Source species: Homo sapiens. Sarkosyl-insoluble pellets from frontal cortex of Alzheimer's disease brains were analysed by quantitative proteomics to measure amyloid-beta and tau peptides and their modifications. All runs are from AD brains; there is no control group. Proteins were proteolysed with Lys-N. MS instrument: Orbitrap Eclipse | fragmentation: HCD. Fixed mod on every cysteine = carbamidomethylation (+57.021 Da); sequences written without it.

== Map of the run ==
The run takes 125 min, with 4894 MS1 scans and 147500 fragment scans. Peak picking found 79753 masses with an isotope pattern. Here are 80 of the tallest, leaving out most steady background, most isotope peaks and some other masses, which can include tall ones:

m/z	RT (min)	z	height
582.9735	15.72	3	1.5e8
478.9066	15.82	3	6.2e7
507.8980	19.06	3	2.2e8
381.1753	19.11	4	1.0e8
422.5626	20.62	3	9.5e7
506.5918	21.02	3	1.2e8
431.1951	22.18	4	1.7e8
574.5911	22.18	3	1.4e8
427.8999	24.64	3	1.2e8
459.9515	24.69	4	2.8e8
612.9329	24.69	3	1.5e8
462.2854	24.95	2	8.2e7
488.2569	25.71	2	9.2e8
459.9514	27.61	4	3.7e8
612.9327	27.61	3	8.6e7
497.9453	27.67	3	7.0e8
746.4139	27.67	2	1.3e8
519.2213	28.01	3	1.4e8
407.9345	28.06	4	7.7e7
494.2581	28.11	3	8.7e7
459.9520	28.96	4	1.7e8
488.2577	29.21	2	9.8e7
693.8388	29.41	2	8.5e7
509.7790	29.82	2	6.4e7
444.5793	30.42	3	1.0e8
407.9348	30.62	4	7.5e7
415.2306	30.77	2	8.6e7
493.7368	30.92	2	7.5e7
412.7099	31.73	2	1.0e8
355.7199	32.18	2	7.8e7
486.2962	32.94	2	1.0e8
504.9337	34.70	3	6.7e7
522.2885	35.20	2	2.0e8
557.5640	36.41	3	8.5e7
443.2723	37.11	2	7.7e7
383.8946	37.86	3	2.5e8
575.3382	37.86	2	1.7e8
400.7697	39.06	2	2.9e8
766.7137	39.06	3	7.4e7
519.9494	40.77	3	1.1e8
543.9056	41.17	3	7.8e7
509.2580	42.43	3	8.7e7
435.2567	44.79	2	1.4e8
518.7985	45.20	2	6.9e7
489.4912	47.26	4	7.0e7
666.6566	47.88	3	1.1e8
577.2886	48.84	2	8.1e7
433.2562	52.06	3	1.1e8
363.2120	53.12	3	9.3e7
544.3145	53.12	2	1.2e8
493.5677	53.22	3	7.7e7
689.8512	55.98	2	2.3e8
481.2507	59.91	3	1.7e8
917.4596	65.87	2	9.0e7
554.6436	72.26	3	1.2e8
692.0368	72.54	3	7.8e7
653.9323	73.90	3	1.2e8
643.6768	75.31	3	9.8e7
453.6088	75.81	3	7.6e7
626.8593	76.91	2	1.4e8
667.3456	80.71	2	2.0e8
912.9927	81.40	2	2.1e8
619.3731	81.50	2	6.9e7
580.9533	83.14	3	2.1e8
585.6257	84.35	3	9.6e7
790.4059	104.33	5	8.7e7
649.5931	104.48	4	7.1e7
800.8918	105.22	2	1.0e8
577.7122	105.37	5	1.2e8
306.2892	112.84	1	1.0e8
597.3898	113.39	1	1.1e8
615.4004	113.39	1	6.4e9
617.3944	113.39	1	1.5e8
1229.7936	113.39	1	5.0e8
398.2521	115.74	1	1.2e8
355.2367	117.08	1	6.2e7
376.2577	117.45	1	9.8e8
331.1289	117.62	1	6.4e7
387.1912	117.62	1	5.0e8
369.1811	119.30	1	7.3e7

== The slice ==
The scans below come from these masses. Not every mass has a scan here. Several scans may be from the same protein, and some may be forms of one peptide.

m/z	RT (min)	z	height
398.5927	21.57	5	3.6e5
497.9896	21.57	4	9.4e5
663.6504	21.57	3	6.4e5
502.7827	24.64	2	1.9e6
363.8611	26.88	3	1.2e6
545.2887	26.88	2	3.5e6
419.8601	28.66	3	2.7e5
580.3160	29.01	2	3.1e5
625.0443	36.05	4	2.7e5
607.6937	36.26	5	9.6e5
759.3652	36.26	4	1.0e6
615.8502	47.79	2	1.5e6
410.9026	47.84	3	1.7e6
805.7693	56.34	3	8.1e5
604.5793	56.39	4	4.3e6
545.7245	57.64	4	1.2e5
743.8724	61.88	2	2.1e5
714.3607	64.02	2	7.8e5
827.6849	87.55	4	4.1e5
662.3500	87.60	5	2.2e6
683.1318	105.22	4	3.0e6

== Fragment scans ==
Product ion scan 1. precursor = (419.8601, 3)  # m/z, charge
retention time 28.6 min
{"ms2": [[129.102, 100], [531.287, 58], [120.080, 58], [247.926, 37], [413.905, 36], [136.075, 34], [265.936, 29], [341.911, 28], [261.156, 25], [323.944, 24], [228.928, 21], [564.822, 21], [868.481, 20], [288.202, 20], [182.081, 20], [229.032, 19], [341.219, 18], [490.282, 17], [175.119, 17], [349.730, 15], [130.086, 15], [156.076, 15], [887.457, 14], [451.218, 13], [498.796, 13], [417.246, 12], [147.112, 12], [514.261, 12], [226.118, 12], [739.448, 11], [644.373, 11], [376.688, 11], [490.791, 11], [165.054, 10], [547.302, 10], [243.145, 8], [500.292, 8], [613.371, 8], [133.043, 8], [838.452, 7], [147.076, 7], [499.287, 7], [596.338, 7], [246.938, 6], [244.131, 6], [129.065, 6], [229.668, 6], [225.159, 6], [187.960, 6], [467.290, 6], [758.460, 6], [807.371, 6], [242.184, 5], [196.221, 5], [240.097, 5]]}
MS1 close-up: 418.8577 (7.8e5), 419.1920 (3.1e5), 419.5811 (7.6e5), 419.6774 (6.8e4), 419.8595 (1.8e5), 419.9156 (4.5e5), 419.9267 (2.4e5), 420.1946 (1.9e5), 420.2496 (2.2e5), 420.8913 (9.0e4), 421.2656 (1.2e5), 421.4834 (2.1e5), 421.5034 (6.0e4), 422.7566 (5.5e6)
Interpreted peaks: none made
Peptide call: no reliable match

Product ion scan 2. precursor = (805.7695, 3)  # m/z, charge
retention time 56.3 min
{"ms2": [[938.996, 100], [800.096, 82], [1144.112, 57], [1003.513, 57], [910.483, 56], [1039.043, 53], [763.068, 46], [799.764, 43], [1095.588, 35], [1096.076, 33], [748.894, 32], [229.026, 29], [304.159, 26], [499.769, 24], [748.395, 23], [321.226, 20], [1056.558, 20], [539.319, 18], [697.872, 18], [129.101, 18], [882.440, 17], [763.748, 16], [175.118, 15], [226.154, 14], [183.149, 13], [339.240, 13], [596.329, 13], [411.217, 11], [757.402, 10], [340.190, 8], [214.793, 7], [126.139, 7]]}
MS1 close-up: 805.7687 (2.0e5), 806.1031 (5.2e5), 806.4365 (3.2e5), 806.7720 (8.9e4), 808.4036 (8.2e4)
Interpreted peaks:
* 175.118 = y1
* 226.154 = b2
* 304.159 = y2
* 321.226 = b3-H2O
* 339.240 = b3
* 499.769 = y9++
* 539.319 = b5
* 596.329 = b6
* 697.872 = y13++
* 748.395 = y14++
* 748.894 = y14++ M+1
* 763.068 = y22+++
* 799.764 = precursor-H2O+++
* 800.096 = precursor-NH3+++
* 882.440 = y8-NH3
* 910.483 = y17++
* 938.996 = y18++
* 1003.513 = y19++
* 1039.043 = y20++
* 1056.558 = b21++
* 1095.588 = y21++
* 1144.112 = y22++
Peptide call: KPLAEGPQVTGPIEVPAARAEER
Assignment confidence: confident, 99%
Protein: Cysteine-rich protein 2 (CRIP2, P52943)

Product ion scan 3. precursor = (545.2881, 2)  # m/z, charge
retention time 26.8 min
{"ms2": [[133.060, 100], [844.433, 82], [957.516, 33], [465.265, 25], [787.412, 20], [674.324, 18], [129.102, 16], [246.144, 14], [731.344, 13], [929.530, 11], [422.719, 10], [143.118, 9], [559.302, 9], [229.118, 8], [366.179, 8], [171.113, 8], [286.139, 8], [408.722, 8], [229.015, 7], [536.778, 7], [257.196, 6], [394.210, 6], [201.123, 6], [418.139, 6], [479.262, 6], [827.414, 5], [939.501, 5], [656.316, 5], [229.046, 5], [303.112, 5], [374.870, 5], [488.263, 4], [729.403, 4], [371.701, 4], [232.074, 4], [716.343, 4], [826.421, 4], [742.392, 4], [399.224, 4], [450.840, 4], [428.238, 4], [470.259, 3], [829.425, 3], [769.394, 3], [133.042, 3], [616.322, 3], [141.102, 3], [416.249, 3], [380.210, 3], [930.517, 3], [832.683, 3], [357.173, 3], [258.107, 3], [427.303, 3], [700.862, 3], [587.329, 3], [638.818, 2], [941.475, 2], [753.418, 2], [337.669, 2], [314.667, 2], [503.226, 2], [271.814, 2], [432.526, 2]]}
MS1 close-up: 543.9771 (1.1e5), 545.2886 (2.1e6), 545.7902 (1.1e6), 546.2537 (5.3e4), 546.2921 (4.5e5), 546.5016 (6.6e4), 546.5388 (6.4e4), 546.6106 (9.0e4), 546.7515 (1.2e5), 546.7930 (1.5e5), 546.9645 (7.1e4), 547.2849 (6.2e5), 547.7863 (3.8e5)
Interpreted peaks:
* 133.042 = Imm-C(cam)
* 133.060 = y1
* 143.118 = internal-LG-CO
* 171.113 = internal-LG
* 229.118 = y2-NH3
* 232.074 = internal-CA
* 246.144 = y2
* 257.196 = b2
* 258.107 = internal-AAD
* 286.139 = y3-NH3
* 303.112 = internal-CAA
* 337.669 = b6++
* 357.173 = internal-ADLG
* 394.210 = b7++
* 399.224 = internal-DLGL
* 416.249 = y4
* 418.139 = internal-CAAD
* 422.719 = b8++
* 479.262 = b9++
* 488.263 = b4
* 536.778 = precursor-NH3++
* 559.302 = b5
* 656.316 = b6-H2O
* 674.324 = b6
* 769.394 = b7-H2O
* 787.412 = b7
* 826.421 = b8-H2O
* 827.414 = b8-NH3
* 844.433 = b8
* 939.501 = b9-H2O
* 957.516 = b9
Peptide call: KKCAADLGLN
Assignment confidence: confident, 99%
Protein: Adenosine 5'-monophosphoramidase HINT1 (HINT1, P49773)

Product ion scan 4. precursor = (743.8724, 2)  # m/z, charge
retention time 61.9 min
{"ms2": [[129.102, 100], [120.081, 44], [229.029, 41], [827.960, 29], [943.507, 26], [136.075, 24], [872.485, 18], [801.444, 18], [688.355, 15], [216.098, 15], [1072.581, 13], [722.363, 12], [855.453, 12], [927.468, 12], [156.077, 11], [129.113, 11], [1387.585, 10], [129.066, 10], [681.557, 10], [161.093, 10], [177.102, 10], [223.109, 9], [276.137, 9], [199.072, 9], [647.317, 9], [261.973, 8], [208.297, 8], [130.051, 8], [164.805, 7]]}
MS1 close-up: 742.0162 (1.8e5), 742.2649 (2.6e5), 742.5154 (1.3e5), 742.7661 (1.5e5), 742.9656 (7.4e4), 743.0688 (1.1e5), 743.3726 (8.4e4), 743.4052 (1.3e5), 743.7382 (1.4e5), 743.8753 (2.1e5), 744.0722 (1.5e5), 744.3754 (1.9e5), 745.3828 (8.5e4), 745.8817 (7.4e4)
Interpreted peaks: none made
Peptide call: not identified

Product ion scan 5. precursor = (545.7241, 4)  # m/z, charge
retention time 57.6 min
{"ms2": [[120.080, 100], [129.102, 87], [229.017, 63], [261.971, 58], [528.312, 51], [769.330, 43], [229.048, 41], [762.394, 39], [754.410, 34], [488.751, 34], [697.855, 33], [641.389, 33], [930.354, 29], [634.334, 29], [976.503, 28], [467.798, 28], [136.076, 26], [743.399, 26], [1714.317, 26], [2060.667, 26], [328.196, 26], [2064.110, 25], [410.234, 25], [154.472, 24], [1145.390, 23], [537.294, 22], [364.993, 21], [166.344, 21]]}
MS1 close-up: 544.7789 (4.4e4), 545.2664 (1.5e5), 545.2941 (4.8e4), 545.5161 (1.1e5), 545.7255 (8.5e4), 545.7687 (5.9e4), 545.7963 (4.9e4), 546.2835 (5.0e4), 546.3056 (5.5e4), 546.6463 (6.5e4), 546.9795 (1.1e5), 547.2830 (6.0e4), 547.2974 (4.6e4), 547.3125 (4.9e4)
Interpreted peaks: none made
Peptide call: none found

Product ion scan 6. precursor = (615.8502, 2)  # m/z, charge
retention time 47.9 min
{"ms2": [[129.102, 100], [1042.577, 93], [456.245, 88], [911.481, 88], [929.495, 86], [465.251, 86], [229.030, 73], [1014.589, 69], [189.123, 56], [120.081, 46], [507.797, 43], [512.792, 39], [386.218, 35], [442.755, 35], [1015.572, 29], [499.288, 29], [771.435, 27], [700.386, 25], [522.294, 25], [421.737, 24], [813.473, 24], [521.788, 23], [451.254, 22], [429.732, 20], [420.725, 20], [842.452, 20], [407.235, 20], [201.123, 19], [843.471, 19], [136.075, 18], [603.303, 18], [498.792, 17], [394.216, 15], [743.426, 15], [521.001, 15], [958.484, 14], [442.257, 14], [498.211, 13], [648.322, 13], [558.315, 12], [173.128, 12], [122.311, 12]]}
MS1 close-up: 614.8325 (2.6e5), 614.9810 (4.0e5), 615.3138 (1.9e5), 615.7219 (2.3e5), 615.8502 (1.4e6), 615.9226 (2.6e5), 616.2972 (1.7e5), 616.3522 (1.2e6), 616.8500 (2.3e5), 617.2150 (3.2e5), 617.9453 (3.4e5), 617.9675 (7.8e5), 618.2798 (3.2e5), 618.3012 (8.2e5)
Interpreted peaks:
* 173.128 = internal-SI-CO
* 189.123 = y2
* 201.123 = internal-SI
* 386.218 = b7++
* 421.737 = b8++
* 456.245 = b9-H2O++
* 465.251 = b9++
* 512.792 = b10-H2O++
* 521.788 = b10++
* 522.294 = b10++ M+1
* 558.315 = b4
* 700.386 = b6
* 743.426 = a7
* 771.435 = b7
* 842.452 = b8
* 911.481 = b9-H2O
* 929.495 = b9
* 1014.589 = a10
* 1042.577 = b10
Peptide call: KRLCAAAASILG
Assignment confidence: confident, 99%
Protein: D-dopachrome decarboxylase (DDT, P30046) (or a close relative)

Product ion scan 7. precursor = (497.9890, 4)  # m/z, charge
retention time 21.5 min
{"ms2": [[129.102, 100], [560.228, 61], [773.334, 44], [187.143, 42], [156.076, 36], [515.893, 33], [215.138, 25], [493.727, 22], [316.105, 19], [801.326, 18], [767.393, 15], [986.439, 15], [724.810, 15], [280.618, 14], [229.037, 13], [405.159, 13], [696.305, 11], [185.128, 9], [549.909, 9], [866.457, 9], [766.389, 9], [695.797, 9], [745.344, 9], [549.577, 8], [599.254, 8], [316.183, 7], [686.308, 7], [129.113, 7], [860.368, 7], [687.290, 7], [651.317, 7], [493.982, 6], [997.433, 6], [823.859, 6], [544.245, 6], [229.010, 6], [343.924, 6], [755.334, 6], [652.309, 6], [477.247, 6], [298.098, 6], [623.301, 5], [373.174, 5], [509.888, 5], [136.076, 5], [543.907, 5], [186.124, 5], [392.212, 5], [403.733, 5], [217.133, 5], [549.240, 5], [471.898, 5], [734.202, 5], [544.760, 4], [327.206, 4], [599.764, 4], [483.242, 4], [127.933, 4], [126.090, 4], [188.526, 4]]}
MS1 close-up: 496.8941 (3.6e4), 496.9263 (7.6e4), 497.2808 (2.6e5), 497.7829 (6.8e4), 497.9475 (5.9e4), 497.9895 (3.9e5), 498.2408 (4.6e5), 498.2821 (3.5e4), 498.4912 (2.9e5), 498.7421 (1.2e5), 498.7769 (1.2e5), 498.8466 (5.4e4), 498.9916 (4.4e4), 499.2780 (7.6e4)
Interpreted peaks:
* 156.076 = y1
* 186.124 = internal-GK
* 187.143 = internal-TL-CO
* 215.138 = internal-TL
* 280.618 = y4++
* 298.098 = y2-H2O
* 316.105 = y2
* 373.174 = y6++
* 405.159 = internal-PFC
* 477.247 = b14+++
* 493.727 = precursor-NH3++++
* 493.982 = precursor-NH3++++ M+1
* 515.893 = y14+++
* 549.240 = internal-PGGHAE
* 549.577 = y15+++
* 549.909 = y15+++ M+1
* 560.228 = y4
* 599.254 = y10++
* 651.317 = b13++
* 687.290 = y12-H2O++
* 696.305 = y12++
* 724.810 = y13++
* 745.344 = y6
* 773.334 = y14++
* 823.859 = y15++
* 860.368 = y7
* 997.433 = y8
Peptide call: KTLTPGGHAEHDGKPFCH
Assignment confidence: confident, 99%
Protein: Cysteine-rich protein 2 (CRIP2, P52943)

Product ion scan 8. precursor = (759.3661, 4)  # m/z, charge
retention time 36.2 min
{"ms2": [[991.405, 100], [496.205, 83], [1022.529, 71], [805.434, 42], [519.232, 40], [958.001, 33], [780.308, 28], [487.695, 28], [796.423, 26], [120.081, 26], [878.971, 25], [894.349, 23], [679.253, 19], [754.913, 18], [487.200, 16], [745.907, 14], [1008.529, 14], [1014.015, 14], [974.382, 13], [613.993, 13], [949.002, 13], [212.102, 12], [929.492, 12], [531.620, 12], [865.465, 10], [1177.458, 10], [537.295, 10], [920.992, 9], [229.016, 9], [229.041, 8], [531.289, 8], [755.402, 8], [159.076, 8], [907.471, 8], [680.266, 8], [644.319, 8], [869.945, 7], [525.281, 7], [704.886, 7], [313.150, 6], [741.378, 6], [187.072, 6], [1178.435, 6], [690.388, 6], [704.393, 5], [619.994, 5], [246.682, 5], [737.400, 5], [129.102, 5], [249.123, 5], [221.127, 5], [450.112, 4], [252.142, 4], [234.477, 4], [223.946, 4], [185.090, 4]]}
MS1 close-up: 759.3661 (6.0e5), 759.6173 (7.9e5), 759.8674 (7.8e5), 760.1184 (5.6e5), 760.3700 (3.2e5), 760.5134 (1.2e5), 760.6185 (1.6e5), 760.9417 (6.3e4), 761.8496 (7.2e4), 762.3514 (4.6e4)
Interpreted peaks:
* 120.081 = Imm-F
* 159.076 = internal-AS
* 185.090 = internal-PS
* 187.072 = internal-GE
* 212.102 = internal-PN
* 221.127 = b5++
* 249.123 = internal-TF
* 313.150 = internal-PNT
* 487.200 = y8-H2O++
* 487.695 = y8-NH3++
* 496.205 = y8++
* 519.232 = y4
* 537.295 = b17+++
* 619.994 = b19+++
* 679.253 = y5
* 704.393 = b15++
* 745.907 = b16-H2O++
* 754.913 = b16++
* 780.308 = y6
* 796.423 = b17-H2O++
* 805.434 = b17++
* 878.971 = b18++
* 894.349 = y7
* 920.992 = b19-NH3++
* 929.492 = b19++
* 949.002 = b20-H2O++
* 958.001 = b20++
* 974.382 = y8-NH3
* 991.405 = y8
* 1014.015 = b21-NH3++
* 1022.529 = b21++
* 1177.458 = y10
Peptide call: KASGPPKGPSRASSVTTFTGEPNTCPRCS
Assignment confidence: fairly confident, 90%
Protein: Cysteine-rich protein 2 (CRIP2, P52943)

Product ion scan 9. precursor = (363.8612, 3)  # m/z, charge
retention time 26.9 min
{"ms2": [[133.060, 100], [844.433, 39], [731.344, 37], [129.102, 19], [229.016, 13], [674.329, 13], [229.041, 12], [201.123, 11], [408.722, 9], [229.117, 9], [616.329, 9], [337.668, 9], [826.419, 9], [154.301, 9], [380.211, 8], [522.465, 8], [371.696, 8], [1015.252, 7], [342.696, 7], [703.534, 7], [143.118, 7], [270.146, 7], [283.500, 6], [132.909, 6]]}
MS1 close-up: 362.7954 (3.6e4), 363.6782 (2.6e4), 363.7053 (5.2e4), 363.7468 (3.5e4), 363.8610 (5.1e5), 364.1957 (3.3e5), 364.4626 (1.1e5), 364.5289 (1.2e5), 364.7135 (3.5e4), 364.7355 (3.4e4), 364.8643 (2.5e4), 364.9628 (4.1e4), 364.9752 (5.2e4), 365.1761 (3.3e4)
The same neutral mass as scan 3, in a different charge state and at about the same time. Shared peaks include that scan's b6, b6++, b8 and y1.
Interpreted peaks:
* 129.102 = b2++
* 133.060 = y1
* 229.117 = y2-NH3
* 337.668 = b6++
* 674.329 = b6
* 826.419 = b8-H2O
* 844.433 = b8
Peptide call: KKCAADLGLN
Assignment confidence: fairly confident, 90%
Protein: Adenosine 5'-monophosphoramidase HINT1 (HINT1, P49773)

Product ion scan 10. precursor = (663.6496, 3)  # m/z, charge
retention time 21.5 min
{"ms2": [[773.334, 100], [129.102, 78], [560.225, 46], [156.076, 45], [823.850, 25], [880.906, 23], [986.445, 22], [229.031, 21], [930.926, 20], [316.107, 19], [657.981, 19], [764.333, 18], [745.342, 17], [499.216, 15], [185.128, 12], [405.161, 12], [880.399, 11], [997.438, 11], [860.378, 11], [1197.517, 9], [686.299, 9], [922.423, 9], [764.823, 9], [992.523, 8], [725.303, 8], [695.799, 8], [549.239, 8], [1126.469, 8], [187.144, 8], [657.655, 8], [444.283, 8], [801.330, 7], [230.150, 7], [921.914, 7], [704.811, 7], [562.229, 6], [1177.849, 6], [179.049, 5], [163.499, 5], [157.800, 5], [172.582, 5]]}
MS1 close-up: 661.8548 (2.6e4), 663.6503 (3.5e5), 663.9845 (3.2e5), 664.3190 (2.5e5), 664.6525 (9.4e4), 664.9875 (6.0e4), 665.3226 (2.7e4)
Same neutral mass as scan 7, at another charge and at about the same time. Shared peaks include that scan's y1, y2, y4, y6, y7, y8, y14++ and y15++.
Interpreted peaks:
* 156.076 = y1
* 230.150 = b2
* 316.107 = y2
* 405.161 = internal-PFC
* 444.283 = b4
* 499.216 = y8++
* 549.239 = internal-PGGHAE
* 560.225 = y4
* 657.655 = precursor-H2O+++
* 657.981 = precursor-NH3+++
* 745.342 = y6
* 764.333 = y14-H2O++
* 764.823 = y14-NH3++
* 773.334 = y14++
* 823.850 = y15++
* 860.378 = y7
* 880.399 = y16++
* 880.906 = y16++ M+1
* 921.914 = y17-H2O++
* 922.423 = y17-NH3++
* 930.926 = y17++
* 992.523 = b10
* 997.438 = y8
* 1126.469 = y9
* 1197.517 = y10
Peptide call: KTLTPGGHAEHDGKPFCH
Assignment confidence: confident, 99%
Protein: Cysteine-rich protein 2 (CRIP2, P52943)

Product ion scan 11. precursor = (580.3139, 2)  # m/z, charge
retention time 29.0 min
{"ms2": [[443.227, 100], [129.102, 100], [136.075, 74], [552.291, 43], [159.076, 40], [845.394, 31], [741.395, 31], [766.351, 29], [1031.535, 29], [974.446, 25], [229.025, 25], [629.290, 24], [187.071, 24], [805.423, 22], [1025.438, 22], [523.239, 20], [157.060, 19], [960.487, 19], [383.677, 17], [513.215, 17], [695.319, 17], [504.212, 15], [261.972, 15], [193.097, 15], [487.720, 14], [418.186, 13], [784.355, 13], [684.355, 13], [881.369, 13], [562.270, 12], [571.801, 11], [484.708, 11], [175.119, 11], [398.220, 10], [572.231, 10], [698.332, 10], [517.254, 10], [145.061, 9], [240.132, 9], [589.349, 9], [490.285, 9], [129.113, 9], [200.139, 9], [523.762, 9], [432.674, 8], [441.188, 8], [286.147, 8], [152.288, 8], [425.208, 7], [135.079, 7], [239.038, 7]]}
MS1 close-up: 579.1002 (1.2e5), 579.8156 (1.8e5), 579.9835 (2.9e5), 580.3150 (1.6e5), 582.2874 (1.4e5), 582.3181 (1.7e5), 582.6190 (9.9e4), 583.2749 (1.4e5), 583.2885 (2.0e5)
Interpreted peaks:
* 129.113 = Imm-R
* 175.119 = y1
* 200.139 = b2
* 286.147 = b5++
* 425.208 = b4-H2O
* 443.227 = b4
* 490.285 = y4
* 571.801 = precursor-NH3++
* 589.349 = y5
* 960.487 = y8
* 1031.535 = y9
Peptide call: KAENQVLAMR
Assignment confidence: confident, 99%
Protein: B-cell receptor-associated protein 31 (BCAP31, P51572)

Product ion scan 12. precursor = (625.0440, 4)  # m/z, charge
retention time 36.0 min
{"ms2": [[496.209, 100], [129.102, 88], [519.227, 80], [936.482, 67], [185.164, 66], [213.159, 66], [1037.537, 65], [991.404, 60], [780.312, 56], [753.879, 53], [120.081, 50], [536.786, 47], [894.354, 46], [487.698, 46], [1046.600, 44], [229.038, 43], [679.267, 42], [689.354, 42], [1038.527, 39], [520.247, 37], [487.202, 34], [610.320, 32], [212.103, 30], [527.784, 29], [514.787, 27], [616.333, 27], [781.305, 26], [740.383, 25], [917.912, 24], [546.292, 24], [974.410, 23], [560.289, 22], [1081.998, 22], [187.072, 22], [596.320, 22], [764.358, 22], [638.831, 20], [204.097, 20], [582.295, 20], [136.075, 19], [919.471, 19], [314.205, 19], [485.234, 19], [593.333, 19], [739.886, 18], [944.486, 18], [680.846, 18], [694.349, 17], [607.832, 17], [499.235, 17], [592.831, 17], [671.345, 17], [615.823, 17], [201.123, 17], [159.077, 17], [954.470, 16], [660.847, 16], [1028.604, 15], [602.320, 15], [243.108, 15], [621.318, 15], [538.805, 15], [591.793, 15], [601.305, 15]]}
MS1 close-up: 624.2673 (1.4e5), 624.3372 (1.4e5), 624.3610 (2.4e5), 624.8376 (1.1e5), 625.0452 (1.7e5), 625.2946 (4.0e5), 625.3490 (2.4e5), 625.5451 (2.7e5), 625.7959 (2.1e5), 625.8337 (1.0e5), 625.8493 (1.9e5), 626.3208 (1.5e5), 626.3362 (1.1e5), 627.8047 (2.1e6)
Against scan 8, this peptide measures about 537.29 Da lighter. The peaks in common include that scan's y4, y5, y6, y7, y8 and y8++. Shifted by that mass, divided by the ion's charge: that scan's b17++ to 536.786 (b11++ here), b18++ to 610.320 (b12++ here), b19++ to 660.847 (b13++ here), b20++ to 689.354 (b14++ here), b21++ to 753.879 (b15++ here).
Interpreted peaks:
* 120.081 = Imm-F
* 487.202 = y8-H2O++
* 487.698 = y8-NH3++
* 496.209 = y8++
* 519.227 = y4
* 527.784 = b11-H2O++
* 536.786 = b11++
* 610.320 = b12++
* 660.847 = b13++
* 679.267 = y5
* 680.846 = b14-NH3++
* 689.354 = b14++
* 753.879 = b15++
* 780.312 = y6
* 894.354 = y7
* 991.404 = y8
Peptide call: KGPSRASSVTTFTGEPNTCPRCS
Assignment confidence: fairly confident, 90%
Protein: Cysteine-rich protein 2 (CRIP2, P52943)

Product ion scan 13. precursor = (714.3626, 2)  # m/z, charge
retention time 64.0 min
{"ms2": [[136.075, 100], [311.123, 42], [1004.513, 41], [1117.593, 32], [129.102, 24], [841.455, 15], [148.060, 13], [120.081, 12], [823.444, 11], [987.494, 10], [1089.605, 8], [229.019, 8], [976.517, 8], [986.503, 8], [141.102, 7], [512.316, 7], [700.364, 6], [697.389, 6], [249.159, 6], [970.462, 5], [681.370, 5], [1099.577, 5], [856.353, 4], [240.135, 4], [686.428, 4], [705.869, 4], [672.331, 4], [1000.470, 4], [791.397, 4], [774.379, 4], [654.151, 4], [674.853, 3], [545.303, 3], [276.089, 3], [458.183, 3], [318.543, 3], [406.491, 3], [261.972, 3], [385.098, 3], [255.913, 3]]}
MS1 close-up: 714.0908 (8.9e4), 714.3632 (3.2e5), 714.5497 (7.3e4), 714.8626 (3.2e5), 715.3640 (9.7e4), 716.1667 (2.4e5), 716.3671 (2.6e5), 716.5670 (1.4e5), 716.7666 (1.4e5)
Interpreted peaks:
* 136.075 = Imm-Y
* 148.060 = y1
* 311.123 = y2
* 512.316 = b5
* 697.389 = b8
* 823.444 = b10-H2O
* 841.455 = b10
* 976.517 = a11
* 986.503 = b11-H2O
* 987.494 = b11-NH3
* 1004.513 = b11
* 1089.605 = a12
* 1099.577 = b12-H2O
* 1117.593 = b12
Peptide call: KGVNIGGAGSYIYE
Assignment confidence: fairly confident, 90%
Protein: Cysteine-rich protein 2 (CRIP2, P52943)

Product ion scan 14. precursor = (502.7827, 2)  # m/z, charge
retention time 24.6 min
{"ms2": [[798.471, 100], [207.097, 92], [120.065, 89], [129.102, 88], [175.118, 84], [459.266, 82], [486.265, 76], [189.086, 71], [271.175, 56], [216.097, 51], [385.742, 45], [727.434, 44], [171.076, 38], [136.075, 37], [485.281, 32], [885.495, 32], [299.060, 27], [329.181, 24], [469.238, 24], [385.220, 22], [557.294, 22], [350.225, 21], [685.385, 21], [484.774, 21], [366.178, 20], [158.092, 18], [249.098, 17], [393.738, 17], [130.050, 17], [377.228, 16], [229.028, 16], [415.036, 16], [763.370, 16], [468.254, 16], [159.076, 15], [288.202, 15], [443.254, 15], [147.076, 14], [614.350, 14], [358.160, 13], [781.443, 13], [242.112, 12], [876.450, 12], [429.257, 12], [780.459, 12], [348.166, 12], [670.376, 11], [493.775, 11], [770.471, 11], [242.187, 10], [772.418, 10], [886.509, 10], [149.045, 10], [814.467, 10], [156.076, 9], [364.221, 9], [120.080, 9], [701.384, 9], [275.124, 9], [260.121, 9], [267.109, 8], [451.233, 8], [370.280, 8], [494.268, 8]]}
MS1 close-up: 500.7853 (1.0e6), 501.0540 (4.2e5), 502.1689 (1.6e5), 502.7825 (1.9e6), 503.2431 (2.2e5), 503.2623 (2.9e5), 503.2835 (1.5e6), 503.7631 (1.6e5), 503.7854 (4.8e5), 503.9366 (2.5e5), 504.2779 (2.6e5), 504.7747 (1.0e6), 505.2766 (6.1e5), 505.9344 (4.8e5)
Interpreted peaks:
* 120.065 = y1
* 189.086 = y2-H2O
* 207.097 = y2
* 242.187 = b2
* 260.121 = y3-H2O
* 358.160 = internal-DEL
* 364.221 = b6++
* 370.280 = b3
* 443.254 = b8++
* 493.775 = precursor-H2O++
* 494.268 = precursor-NH3++
* 614.350 = b5
* 727.434 = b6
* 770.471 = a7
* 780.459 = b7-H2O
* 781.443 = b7-NH3
* 798.471 = b7
* 885.495 = b8
Peptide call: KLKDELAST
Assignment confidence: confident, 98%
Protein: B-cell receptor-associated protein 31 (BCAP31, P51572)

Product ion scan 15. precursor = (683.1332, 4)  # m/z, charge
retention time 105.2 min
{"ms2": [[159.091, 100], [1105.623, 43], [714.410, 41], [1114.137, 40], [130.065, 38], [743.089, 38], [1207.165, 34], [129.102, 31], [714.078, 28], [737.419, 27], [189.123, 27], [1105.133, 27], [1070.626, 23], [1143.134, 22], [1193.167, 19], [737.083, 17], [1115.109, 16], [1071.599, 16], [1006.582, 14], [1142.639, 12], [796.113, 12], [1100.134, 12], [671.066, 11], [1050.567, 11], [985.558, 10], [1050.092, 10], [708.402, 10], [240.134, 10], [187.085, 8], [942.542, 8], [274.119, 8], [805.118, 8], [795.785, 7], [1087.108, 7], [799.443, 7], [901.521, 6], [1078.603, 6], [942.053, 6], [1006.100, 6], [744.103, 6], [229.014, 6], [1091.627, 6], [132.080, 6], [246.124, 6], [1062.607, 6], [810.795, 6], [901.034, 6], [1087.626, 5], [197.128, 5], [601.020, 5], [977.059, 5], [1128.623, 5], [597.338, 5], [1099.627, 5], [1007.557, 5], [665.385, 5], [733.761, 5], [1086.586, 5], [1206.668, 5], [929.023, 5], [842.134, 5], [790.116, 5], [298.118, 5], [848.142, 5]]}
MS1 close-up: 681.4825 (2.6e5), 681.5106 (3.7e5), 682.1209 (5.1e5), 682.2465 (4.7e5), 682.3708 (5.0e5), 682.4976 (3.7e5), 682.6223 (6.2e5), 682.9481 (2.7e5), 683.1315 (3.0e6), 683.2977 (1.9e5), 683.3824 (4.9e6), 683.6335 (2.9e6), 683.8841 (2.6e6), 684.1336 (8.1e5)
Interpreted peaks:
* 159.091 = Imm-W
* 189.123 = y2
* 240.134 = b2-H2O
* 246.124 = internal-SW-CO
* 274.119 = internal-SW
* 601.020 = b15+++
* 671.066 = b17+++
* 714.078 = b18+++
* 714.410 = b18+++ M+1
* 743.089 = b19+++
* 805.118 = b20+++
* 901.034 = b15++
* 929.023 = y15-H2O++
* 1006.100 = b17++
* 1050.567 = y17-H2O++
* 1070.626 = b18++
* 1105.133 = b19-H2O++
* 1105.623 = b19-NH3++
* 1114.137 = b19++
* 1207.165 = b20++
Peptide call: KELALGQDRILIRFFPLESWQIG
Assignment confidence: fairly confident, 90%
Protein: D-dopachrome decarboxylase (DDT, P30046)

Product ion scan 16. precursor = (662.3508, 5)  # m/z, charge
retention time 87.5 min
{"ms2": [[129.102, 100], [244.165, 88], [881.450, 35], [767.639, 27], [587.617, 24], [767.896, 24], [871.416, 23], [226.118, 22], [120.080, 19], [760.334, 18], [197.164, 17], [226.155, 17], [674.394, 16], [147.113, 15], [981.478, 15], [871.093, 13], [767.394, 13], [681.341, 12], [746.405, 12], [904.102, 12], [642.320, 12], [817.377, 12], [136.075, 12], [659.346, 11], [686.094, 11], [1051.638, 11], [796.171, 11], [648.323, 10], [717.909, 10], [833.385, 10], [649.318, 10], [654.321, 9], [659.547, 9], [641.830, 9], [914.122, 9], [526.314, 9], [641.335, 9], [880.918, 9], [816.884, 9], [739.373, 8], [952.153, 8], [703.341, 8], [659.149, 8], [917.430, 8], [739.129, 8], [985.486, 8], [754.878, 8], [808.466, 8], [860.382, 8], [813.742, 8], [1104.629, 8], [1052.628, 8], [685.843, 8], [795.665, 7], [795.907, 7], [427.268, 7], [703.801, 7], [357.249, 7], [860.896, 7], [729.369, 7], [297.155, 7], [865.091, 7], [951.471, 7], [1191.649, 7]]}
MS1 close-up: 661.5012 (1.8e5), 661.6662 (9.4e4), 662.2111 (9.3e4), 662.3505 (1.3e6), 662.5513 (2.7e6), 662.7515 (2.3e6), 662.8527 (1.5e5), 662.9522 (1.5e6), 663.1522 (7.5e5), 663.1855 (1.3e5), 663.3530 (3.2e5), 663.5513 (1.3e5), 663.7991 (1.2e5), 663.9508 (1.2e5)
Interpreted peaks:
* 120.080 = Imm-F
* 129.102 = y1-H2O
* 147.113 = y1
* 226.155 = y2-H2O
* 244.165 = y2
* 297.155 = internal-PQA
* 357.249 = y3
* 427.268 = y7++
* 526.314 = y9++
* 587.617 = b14+++
* 654.321 = b16+++
* 674.394 = y12++
* 681.341 = b11++
* 717.909 = y13++
* 729.369 = b18+++
* 746.405 = b6
* 754.878 = b12++
* 880.918 = b14++
* 951.471 = b24+++
* 1051.638 = y9
Peptide call: KIIFEDDRCLAFHDISPQAPTHFLVIPK
Assignment confidence: fairly confident, 90%
Protein: Adenosine 5'-monophosphoramidase HINT1 (HINT1, P49773)

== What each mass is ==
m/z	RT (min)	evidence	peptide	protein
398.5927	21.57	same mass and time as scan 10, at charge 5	KTLTPGGHAEHDGKPFCH	CRIP2
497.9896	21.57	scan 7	KTLTPGGHAEHDGKPFCH	CRIP2
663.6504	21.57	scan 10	KTLTPGGHAEHDGKPFCH	CRIP2
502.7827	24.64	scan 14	KLKDELAST	BCAP31
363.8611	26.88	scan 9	KKCAADLGLN	HINT1
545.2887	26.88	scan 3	KKCAADLGLN	HINT1
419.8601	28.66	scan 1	unknown	-
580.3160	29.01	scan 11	KAENQVLAMR	BCAP31
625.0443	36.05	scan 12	KGPSRASSVTTFTGEPNTCPRCS	CRIP2
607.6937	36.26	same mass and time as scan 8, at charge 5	KASGPPKGPSRASSVTTFTGEPNTCPRCS	CRIP2
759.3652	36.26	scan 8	KASGPPKGPSRASSVTTFTGEPNTCPRCS	CRIP2
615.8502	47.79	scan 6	KRLCAAAASILG	DDT (or a close relative)
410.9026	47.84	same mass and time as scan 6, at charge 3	KRLCAAAASILG	DDT (or a close relative)
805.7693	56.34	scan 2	KPLAEGPQVTGPIEVPAARAEER	CRIP2
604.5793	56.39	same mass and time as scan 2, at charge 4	KPLAEGPQVTGPIEVPAARAEER	CRIP2
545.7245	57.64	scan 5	unknown	-
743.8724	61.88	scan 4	unknown	-
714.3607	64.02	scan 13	KGVNIGGAGSYIYE	CRIP2
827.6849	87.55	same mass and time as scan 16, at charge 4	KIIFEDDRCLAFHDISPQAPTHFLVIPK	HINT1
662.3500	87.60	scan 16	KIIFEDDRCLAFHDISPQAPTHFLVIPK	HINT1
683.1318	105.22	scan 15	KELALGQDRILIRFFPLESWQIG	DDT

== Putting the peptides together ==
- Scans 2, 7, 8, 10, 12 and 13: 5 peptides of Cysteine-rich protein 2 (CRIP2, P52943). These scans cover residues 37-54 and 65-130 of its 208 residues.
- Scans 3, 9 and 16: 2 peptides of Adenosine 5'-monophosphoramidase HINT1 (HINT1, P49773). These scans cover residues 30-57 and 82-91 of its 126 residues.
- Scans 6 and 15: 2 peptides of D-dopachrome decarboxylase (DDT, P30046). These scans cover residues 21-32 and 87-109 of its 118 residues. 1 of the peptides could also come from a close relative.
- Scans 11 and 14: 2 peptides of B-cell receptor-associated protein 31 (BCAP31, P51572). These scans cover residues 190-198 and 204-213 of its 246 residues.